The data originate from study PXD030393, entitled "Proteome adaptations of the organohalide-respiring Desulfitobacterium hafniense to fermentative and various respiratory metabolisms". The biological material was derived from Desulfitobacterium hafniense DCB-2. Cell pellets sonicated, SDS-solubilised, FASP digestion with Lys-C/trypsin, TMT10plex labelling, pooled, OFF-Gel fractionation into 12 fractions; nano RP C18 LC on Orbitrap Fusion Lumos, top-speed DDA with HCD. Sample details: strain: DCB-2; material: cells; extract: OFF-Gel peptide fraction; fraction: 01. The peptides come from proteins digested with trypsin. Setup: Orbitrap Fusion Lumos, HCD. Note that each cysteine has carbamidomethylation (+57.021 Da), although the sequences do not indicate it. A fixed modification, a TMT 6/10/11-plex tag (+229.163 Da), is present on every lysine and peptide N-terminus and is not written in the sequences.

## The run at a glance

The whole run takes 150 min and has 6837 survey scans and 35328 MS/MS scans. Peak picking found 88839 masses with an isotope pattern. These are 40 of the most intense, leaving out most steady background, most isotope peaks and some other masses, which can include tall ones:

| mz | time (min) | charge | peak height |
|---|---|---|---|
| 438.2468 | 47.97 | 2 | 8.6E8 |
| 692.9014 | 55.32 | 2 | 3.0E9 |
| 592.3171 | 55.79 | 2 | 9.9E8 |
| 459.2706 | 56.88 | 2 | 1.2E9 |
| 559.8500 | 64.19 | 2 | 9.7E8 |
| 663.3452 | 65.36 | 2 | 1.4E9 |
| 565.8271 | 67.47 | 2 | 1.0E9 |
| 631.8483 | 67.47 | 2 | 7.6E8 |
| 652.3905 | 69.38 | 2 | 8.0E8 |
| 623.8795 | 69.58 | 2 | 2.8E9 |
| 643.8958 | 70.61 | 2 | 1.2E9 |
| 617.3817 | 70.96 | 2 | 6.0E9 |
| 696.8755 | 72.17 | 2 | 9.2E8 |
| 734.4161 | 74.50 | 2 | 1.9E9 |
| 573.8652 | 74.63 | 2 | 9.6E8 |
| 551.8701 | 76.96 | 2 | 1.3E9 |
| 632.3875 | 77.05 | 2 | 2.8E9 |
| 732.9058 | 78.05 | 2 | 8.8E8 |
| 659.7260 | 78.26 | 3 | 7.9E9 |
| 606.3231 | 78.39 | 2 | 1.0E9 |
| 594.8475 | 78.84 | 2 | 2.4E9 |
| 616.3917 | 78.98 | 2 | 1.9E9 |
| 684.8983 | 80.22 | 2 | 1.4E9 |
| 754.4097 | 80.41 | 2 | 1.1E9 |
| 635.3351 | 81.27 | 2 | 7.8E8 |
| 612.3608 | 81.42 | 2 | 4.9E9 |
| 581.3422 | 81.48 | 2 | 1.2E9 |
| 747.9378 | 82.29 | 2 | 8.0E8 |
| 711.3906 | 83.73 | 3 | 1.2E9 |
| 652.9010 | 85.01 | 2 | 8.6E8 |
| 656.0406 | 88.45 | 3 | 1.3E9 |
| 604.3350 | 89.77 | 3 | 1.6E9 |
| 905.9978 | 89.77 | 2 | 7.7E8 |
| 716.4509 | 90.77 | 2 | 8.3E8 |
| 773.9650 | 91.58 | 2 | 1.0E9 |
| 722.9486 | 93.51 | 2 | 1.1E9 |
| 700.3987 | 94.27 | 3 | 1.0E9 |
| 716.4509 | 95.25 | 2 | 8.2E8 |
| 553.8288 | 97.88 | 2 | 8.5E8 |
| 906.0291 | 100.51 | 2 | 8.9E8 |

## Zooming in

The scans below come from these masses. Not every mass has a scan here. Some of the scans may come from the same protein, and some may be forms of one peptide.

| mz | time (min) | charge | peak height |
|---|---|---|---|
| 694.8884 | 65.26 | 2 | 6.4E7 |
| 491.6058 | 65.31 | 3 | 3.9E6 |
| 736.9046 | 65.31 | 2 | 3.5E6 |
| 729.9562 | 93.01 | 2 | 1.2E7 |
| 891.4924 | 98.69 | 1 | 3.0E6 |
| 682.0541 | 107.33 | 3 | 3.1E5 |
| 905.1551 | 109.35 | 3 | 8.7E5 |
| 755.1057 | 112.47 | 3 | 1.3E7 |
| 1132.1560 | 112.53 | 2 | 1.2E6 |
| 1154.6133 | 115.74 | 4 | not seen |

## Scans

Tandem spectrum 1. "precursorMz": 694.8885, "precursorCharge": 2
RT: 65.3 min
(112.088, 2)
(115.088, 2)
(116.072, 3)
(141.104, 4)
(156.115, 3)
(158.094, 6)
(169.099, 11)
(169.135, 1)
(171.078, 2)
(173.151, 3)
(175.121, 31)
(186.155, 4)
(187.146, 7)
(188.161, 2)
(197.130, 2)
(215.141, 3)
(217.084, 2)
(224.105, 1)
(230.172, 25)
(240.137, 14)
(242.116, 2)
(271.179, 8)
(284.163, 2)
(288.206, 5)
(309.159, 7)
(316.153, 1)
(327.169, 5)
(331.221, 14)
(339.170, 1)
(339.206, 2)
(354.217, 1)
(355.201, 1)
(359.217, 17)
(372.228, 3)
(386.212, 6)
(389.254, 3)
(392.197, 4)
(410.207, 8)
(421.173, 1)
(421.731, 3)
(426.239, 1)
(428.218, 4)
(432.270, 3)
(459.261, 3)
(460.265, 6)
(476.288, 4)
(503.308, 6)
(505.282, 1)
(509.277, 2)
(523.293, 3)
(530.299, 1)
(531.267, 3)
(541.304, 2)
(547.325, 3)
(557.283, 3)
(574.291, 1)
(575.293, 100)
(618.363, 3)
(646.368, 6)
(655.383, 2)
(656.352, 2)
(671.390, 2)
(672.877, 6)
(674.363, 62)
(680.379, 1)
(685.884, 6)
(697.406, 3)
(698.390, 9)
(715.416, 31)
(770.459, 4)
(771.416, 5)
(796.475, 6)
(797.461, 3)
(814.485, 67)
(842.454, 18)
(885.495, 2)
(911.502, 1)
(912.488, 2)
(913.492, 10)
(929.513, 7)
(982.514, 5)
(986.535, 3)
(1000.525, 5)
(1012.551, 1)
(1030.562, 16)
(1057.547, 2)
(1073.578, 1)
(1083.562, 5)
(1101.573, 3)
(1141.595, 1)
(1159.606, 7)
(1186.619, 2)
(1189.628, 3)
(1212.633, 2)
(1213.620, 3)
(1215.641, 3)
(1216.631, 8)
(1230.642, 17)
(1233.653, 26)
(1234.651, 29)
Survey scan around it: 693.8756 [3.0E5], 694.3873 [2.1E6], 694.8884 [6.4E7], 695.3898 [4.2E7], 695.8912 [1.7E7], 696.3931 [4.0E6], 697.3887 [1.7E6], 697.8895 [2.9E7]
Fragment annotation: 112.088 = R-NH3 immonium; 141.104 = int(PA-CO); 158.094 = y1-NH3; 169.099 = int(PA); 169.135 = int(VP-CO); 175.121 = y1; 187.146 = int(TI-CO); 197.130 = int(VP); 215.141 = int(TI); 217.084 = int(TD); 230.172 = tag ion; 240.137 = int(PAA); 271.179 = y2-NH3; 288.206 = y2; 316.153 = int(TDV); 327.169 = int(PAAS); 331.221 = a1; 339.206 = int(VPAA); 359.217 = b1; 372.228 = y3-NH3; 389.254 = y3; 428.218 = int(PAAST); 432.270 = a2; 459.261 = y4-NH3; 460.265 = b2; 476.288 = y4; 530.299 = y5-NH3; 541.304 = int(PAASTI); 547.325 = y5; 557.283 = b3-H2O; 575.293 = b3; 618.363 = y6; 646.368 = a4; 656.352 = b4-H2O; 674.363 = b4; 685.884 = precursor-H2O 2+; 697.406 = y7-H2O; 698.390 = y7-NH3; 715.416 = y7; 771.416 = b5; 796.475 = y8-H2O; 797.461 = y8-NH3; 814.485 = y8; 842.454 = b6; 885.495 = a7; 911.502 = y9-H2O; 912.488 = y9-NH3; 913.492 = b7; 929.513 = y9; 982.514 = b8-H2O; 1000.525 = b8; 1012.551 = y10-H2O; 1030.562 = y10; 1073.578 = a9; 1083.562 = b9-H2O; 1101.573 = b9
Likeliest peptide: ETDVPAASTIR
Confidence in the match: almost certain
Runners-up: -
Source protein: Molybdopterin oxidoreductase (Dhaf_3471, B8FQ28)

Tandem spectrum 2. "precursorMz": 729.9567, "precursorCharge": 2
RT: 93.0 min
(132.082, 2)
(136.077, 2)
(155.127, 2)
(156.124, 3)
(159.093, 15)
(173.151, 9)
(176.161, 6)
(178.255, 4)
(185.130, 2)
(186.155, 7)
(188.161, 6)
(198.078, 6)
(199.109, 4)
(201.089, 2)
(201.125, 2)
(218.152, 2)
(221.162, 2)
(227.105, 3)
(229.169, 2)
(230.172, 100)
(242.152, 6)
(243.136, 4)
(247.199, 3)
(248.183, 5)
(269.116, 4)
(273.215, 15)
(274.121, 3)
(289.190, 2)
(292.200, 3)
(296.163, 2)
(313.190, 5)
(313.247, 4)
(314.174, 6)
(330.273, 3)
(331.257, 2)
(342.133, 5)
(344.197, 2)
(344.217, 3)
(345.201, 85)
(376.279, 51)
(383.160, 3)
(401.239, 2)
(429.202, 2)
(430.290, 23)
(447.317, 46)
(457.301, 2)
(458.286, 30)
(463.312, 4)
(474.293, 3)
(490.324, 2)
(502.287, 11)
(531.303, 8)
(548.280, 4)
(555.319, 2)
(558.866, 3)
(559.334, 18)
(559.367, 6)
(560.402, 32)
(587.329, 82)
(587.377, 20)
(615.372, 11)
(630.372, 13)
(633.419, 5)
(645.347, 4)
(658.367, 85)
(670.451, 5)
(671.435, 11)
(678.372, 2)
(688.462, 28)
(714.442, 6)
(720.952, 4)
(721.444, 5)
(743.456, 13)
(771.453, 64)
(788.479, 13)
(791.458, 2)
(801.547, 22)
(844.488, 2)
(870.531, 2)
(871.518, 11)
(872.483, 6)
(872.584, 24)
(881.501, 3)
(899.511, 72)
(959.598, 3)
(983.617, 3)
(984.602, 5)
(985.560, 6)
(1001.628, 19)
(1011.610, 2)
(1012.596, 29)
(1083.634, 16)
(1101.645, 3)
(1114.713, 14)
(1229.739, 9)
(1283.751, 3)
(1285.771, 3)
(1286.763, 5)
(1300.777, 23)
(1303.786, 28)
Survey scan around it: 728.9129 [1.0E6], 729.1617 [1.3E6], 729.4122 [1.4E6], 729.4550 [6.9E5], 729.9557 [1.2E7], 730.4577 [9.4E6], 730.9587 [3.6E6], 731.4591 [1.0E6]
Fragment annotation: 185.130 = int(AL); 201.089 = int(EA); 230.172 = tag ion; 242.152 = int(LQ); 243.136 = int(IE); 296.163 = int(IEA-H2O); 313.190 = int(ALQ); 314.174 = int(IEA); 345.201 = b1; 376.279 = y1; 430.290 = a2; 447.317 = y2; 458.286 = b2; 559.334 = a3; 560.402 = y3; 587.329 = b3; 630.372 = a4; 658.367 = b4; 670.451 = y4-H2O; 671.435 = y4-NH3; 688.462 = y4; 720.952 = precursor-H2O 2+; 721.444 = precursor-NH3 2+; 743.456 = a5; 771.453 = b5; 801.547 = y5; 871.518 = a6; 872.584 = y6; 881.501 = b6-H2O; 899.511 = b6; 983.617 = y7-H2O; 984.602 = y7-NH3; 1001.628 = y7; 1012.596 = b7; 1083.634 = b8; 1114.713 = y8
Likeliest peptide: DIEALQLAK
Confidence in the match: almost certain
Runners-up: -
Source protein: Ferredoxin (Dhaf_4322, B8FUQ7)
Probably co-isolated: NGTIVGVDWNGIPEDATKPNK (4+), giving 401.239 = b2; 490.324 = y2; 502.287 = b3; 587.377 = y3; 615.372 = b4; 714.442 = b5; 870.531 = b7; 985.560 = b8

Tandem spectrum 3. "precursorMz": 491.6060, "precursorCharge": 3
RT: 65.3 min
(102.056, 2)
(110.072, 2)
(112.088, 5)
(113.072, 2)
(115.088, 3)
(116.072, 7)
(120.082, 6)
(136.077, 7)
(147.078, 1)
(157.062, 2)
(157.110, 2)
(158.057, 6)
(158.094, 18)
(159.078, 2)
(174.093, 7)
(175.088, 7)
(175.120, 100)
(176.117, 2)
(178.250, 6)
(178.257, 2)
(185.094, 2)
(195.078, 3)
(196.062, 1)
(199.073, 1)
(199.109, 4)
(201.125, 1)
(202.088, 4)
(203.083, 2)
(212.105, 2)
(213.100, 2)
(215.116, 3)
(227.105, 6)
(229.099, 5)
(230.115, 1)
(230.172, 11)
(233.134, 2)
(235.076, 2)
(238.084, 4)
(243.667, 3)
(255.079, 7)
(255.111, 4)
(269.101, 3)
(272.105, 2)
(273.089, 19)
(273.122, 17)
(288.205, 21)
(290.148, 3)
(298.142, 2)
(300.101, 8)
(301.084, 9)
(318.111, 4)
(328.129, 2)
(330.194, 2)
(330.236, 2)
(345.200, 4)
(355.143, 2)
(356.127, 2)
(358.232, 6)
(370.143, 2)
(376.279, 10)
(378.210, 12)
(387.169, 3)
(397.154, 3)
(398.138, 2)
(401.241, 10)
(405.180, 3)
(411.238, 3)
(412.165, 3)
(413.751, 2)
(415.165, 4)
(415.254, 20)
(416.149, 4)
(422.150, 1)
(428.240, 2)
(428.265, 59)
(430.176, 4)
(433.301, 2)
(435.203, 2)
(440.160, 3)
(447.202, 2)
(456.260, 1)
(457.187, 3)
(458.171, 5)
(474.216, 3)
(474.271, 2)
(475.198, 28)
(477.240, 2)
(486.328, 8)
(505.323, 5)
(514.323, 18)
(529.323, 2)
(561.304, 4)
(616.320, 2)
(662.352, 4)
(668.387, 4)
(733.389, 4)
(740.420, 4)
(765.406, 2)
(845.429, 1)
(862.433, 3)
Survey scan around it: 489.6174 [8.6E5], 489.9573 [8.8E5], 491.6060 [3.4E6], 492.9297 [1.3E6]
Fragment annotation: 102.056 = E immonium; 112.088 = R-NH3 immonium; 157.110 = y1-H2O; 158.094 = y1-NH3; 175.120 = y1; 230.172 = tag ion; 288.205 = y2; 298.142 = int(PEA); 330.236 = a1; 358.232 = b1; 415.254 = b2; 456.260 = y4-H2O; 474.271 = y4; 486.328 = a3; 514.323 = b3; 561.304 = y5; 662.352 = y6; 733.389 = y7; 740.420 = b5; 862.433 = y8
Likeliest peptide: QGVPEATSADLR
Confidence in the match: almost certain
Runners-up: -
Source protein: Ferredoxin (Dhaf_4322, B8FUQ7)

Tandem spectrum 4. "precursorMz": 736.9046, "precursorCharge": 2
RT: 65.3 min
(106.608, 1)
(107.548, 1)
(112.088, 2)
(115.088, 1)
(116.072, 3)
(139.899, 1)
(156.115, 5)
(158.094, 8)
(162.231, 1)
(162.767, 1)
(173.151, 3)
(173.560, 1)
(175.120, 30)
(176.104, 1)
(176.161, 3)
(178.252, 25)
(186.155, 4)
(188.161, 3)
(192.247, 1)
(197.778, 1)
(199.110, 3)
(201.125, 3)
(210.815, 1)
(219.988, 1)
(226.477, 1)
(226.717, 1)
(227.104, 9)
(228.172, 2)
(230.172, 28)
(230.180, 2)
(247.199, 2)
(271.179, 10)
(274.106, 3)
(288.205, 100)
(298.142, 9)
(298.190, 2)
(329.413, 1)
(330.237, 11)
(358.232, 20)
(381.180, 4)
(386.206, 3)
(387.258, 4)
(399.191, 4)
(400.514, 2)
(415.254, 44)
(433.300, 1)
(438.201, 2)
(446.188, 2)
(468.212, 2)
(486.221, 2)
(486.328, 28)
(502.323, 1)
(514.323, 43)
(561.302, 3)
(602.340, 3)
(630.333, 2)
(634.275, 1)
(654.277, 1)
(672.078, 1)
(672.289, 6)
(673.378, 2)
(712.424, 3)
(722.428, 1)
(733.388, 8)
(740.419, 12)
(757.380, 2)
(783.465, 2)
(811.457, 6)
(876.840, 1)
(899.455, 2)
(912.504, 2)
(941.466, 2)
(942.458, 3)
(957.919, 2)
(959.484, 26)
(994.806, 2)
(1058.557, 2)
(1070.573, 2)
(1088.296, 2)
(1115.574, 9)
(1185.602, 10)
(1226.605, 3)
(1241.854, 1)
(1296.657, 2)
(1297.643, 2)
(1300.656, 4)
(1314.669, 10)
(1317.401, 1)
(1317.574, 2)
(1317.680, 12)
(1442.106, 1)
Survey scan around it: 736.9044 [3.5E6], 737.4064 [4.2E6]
The same neutral mass as scan 3, at another charge and at about the same time. Recurring here: that scan's b1, b2, b3, b5, y1, y2, y5 and y7.
Fragment annotation: 112.088 = R-NH3 immonium; 158.094 = y1-NH3; 175.120 = y1; 199.110 = int(PE-CO); 227.104 = int(PE); 230.172 = tag ion; 271.179 = y2-NH3; 274.106 = int(SAD); 288.205 = y2; 298.142 = int(PEA); 330.237 = a1; 358.232 = b1; 386.206 = y3-NH3; 387.258 = a2; 399.191 = int(PEAT); 415.254 = b2; 486.221 = int(PEATS); 486.328 = a3; 514.323 = b3; 561.302 = y5; 712.424 = a5; 733.388 = y7; 740.419 = b5; 783.465 = a6; 811.457 = b6; 912.504 = b7; 941.466 = y9-H2O; 942.458 = y9-NH3; 959.484 = y9; 1058.557 = y10; 1070.573 = b9; 1115.574 = y11; 1185.602 = b10
Likeliest peptide: QGVPEATSADLR
Confidence in the match: almost certain
Runners-up: -
Source protein: Ferredoxin (Dhaf_4322, B8FUQ7)

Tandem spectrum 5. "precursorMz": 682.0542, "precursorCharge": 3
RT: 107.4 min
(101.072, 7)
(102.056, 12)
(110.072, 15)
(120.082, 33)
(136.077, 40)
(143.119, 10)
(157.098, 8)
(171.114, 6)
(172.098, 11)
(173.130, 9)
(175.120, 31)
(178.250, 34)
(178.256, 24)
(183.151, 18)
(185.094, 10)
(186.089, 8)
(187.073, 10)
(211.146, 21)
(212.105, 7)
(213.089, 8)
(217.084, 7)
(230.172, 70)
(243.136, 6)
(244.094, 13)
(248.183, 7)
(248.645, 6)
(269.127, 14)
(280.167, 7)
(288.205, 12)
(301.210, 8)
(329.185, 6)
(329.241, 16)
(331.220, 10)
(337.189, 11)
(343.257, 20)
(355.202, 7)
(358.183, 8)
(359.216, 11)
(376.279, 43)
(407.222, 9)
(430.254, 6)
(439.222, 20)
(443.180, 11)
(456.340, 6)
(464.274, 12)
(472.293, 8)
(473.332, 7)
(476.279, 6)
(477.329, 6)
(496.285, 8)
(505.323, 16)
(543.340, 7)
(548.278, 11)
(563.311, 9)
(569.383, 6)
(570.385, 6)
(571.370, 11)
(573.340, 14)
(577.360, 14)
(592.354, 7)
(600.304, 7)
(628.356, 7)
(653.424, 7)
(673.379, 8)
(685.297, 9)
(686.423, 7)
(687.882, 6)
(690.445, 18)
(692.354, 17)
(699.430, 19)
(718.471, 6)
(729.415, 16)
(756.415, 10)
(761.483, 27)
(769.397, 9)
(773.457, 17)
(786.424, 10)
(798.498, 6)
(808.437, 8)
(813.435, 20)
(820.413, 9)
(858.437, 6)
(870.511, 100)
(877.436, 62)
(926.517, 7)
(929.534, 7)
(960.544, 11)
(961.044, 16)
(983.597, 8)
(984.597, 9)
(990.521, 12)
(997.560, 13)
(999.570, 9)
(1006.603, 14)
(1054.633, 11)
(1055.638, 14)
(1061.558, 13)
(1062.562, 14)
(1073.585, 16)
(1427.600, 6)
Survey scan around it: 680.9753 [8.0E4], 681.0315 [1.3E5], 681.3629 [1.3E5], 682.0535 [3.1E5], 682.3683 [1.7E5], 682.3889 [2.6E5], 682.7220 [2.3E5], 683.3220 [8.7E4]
Fragment annotation: 101.072 = Q immonium; 102.056 = E immonium; 175.120 = y1; 230.172 = tag ion; 329.241 = b1; 355.202 = int(PSLG); 476.279 = b2; 563.311 = b3; 573.340 = y5; 628.356 = b4-CH4SO; 686.423 = y6; 692.354 = b4; 756.415 = b5-CH4SO; 773.457 = y7; 813.435 = b6-CH4SO; 820.413 = b5; 870.511 = y8; 877.436 = b6; 926.517 = b7-CH4SO; 983.597 = y9; 984.597 = y9 13C; 990.521 = b7; 997.560 = b8-CH4SO; 1054.633 = y10; 1055.638 = y10 13C; 1061.558 = b8; 1062.562 = b8 13C
Likeliest peptide: VM(+15.99)SEQGLALPSLGVLER
Confidence in the match: almost certain
Runners-up: -
Source protein: Ferredoxin (Dhaf_4322, B8FUQ7)

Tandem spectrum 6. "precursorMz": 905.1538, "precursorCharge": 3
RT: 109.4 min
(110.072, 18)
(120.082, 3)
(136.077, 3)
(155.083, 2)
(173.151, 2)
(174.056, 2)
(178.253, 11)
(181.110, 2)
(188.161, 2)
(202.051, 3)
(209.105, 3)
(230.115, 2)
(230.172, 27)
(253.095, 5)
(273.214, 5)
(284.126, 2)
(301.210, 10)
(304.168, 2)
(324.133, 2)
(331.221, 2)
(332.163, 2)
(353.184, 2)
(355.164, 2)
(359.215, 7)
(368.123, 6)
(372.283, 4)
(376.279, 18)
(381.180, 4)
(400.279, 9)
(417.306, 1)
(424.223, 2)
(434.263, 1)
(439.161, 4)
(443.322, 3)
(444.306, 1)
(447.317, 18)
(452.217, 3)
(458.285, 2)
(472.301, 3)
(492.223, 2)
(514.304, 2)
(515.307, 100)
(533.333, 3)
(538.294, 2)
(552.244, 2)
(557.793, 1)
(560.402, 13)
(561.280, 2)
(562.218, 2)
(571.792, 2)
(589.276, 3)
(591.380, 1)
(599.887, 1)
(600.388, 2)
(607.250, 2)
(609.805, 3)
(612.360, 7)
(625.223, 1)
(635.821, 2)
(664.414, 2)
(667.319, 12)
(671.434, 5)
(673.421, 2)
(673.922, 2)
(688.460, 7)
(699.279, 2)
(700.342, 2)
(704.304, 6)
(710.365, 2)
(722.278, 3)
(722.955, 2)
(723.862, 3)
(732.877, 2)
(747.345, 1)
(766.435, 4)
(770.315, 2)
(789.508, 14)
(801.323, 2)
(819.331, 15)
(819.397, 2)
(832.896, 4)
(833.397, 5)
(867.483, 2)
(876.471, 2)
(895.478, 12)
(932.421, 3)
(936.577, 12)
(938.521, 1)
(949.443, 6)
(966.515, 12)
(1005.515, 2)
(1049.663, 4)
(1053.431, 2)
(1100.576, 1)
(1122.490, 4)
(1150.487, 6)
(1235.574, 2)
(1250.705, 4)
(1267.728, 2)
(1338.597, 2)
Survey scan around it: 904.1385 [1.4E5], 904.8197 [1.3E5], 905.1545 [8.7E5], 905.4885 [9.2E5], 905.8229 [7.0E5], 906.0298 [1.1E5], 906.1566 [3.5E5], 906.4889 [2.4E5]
Fragment annotation: 110.072 = H immonium; 120.082 = F immonium; 155.083 = int(PG); 181.110 = int(AH-CO); 209.105 = int(AH); 230.115 = int(TQ); 230.172 = tag ion; 253.095 = int(HD); 273.214 = a1; 284.126 = int(PGE); 301.210 = b1; 304.168 = int(LW(+31.99)-CO); 324.133 = int(AHD); 332.163 = int(LW(+31.99)); 355.164 = int(PGEA); 368.123 = int(HDD); 372.283 = a2; 376.279 = y1; 381.180 = int(PPGE); 400.279 = b2; 439.161 = int(AHDD); 447.317 = y2; 452.217 = int(PPGEA); 492.223 = int(PGEAH); 515.307 = b3; 560.402 = y3; 562.218 = int(DDLW(+31.99)); 589.276 = int(PPGEAH); 607.250 = int(PGEAHD); 609.805 = b10 2+; 612.360 = b4; 667.319 = b11 2+; 671.434 = y4-NH3; 688.460 = y4; 723.862 = b12 2+; 766.435 = b6; 789.508 = y5; 832.896 = b13 2+; 833.397 = b13 2+ 13C; 867.483 = a7; 895.478 = b7; 936.577 = y6; 938.521 = a8; 966.515 = b8; 1049.663 = y7; 1250.705 = y8-NH3; 1267.728 = y8
Likeliest peptide: AVDPPGEAHDDLW(+31.99)IFTQLAK
Confidence in the match: highly likely
Runners-up: -
Source protein: Molybdopterin oxidoreductase (Dhaf_3471, B8FQ28)

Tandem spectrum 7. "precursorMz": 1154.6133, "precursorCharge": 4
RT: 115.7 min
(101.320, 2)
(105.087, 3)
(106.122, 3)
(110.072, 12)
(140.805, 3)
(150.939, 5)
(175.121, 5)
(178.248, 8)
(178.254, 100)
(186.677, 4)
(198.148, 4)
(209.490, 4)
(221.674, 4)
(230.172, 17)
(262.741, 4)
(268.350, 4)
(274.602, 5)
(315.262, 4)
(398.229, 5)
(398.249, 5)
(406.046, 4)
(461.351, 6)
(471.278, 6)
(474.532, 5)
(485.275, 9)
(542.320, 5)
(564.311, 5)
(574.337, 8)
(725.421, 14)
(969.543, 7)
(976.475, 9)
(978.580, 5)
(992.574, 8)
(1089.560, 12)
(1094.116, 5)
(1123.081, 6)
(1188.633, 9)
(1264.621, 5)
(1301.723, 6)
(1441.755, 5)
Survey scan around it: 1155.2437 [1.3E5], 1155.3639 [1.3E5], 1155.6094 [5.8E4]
Fragment annotation: 110.072 = H immonium; 175.121 = y1; 230.172 = tag ion; 485.275 = b7 2+; 574.337 = y5; 725.421 = b5; 969.543 = b7; 976.475 = y9; 992.574 = b15 2+; 1089.560 = y10; 1188.633 = y11; 1301.723 = y12; 1441.755 = b23 2+
Likeliest peptide: AHSSLPFLVAETSGKPALEDEEDPTSFLVLDEASGQITR
Confidence in the match: highly likely
Runners-up: -
Source protein: Molybdopterin oxidoreductase (Dhaf_3471, B8FQ28)

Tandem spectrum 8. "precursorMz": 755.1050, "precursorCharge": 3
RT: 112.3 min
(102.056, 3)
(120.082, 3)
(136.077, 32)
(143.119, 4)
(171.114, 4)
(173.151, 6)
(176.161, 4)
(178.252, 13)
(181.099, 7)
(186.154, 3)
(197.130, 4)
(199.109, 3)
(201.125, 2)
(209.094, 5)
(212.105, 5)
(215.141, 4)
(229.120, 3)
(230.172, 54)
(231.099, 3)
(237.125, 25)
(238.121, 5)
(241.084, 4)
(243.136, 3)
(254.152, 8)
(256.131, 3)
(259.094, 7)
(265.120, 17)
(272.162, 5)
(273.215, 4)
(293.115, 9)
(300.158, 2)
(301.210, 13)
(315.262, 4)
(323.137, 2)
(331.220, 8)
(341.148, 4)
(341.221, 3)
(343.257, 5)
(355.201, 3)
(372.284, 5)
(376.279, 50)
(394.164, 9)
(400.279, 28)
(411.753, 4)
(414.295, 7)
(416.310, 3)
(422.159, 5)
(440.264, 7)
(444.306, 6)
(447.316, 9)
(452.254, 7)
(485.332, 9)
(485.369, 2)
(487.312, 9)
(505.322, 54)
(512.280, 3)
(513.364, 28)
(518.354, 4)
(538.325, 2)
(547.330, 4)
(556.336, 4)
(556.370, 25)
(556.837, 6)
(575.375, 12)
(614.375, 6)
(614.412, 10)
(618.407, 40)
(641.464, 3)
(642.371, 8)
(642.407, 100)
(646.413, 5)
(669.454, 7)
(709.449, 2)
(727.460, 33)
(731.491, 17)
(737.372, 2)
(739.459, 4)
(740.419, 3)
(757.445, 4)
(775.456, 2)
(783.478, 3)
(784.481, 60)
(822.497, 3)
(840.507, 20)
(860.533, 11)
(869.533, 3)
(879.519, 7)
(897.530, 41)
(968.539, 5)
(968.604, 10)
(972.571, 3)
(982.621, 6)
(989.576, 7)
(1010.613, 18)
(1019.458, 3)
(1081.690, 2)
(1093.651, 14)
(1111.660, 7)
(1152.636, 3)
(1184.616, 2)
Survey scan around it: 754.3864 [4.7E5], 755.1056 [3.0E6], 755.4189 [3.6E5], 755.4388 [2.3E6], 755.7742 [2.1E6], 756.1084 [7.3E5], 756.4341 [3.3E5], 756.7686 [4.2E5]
Fragment annotation: 102.056 = E immonium; 136.077 = Y immonium; 143.119 = int(GI-CO); 171.114 = int(GI); 181.099 = int(PT-H2O); 197.130 = int(IT-H2O); 199.109 = int(PT); 215.141 = int(IT); 230.172 = tag ion; 231.099 = int(EE-CO); 237.125 = int(TY-CO); 238.121 = int(PTG-H2O); 241.084 = int(EE-H2O); 243.136 = int(LE); 254.152 = int(TGI-H2O); 256.131 = int(PTG); 259.094 = int(EE); 265.120 = int(TY); 272.162 = int(TGI); 273.215 = a1; 293.115 = int(YE); 301.210 = b1; 372.284 = a2; 376.279 = y1; 394.164 = int(TYE); 400.279 = b2; 422.159 = int(YEE); 485.369 = a3; 487.312 = y2-H2O; 505.322 = y2; 513.364 = b3; 614.412 = a4; 618.407 = y3; 642.407 = b4; 731.491 = y4; 739.459 = b5; 822.497 = b6-H2O; 840.507 = b6; 860.533 = y5; 869.533 = a7; 879.519 = b7-H2O; 897.530 = b7; 982.621 = a8; 989.576 = y6; 1010.613 = b8; 1093.651 = b9-H2O; 1111.660 = b9; 1152.636 = y7
Likeliest peptide: AVLEPTGITYEELLEK
Confidence in the match: almost certain
Runners-up: -
Source protein: Molybdopterin oxidoreductase (Dhaf_3471, B8FQ28)

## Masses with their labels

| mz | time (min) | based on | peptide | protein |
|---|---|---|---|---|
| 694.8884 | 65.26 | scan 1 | ETDVPAASTIR | Molybdopterin oxidoreductase (B8FQ28) |
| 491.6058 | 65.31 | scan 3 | QGVPEATSADLR | Ferredoxin (B8FUQ7) |
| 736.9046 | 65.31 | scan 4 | QGVPEATSADLR | Ferredoxin (B8FUQ7) |
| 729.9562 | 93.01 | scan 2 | DIEALQLAK | Ferredoxin (B8FUQ7) |
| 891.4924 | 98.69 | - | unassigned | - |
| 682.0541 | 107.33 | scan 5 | VM(+15.99)SEQGLALPSLGVLER | Ferredoxin (B8FUQ7) |
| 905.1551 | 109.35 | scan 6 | AVDPPGEAHDDLW(+31.99)IFTQLAK | Molybdopterin oxidoreductase (B8FQ28) |
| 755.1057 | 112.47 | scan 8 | AVLEPTGITYEELLEK | Molybdopterin oxidoreductase (B8FQ28) |
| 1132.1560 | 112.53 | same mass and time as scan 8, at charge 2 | AVLEPTGITYEELLEK | Molybdopterin oxidoreductase (B8FQ28) |
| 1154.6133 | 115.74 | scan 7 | AHSSLPFLVAETSGKPALEDEEDPTSFLVLDEASGQITR | Molybdopterin oxidoreductase (B8FQ28) |

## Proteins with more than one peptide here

- Scans 1, 6, 7 and 8: 4 peptides of Molybdopterin oxidoreductase (Dhaf_3471, B8FQ28). These scans cover residues 289-327, 370-380, 549-568 and 586-601 of its 778 residues.
- Scans 2, 3, 4 and 5: 3 peptides of Ferredoxin (Dhaf_4322, B8FUQ7). These scans cover residues 49-60, 141-157 and 494-502 of its 611 residues.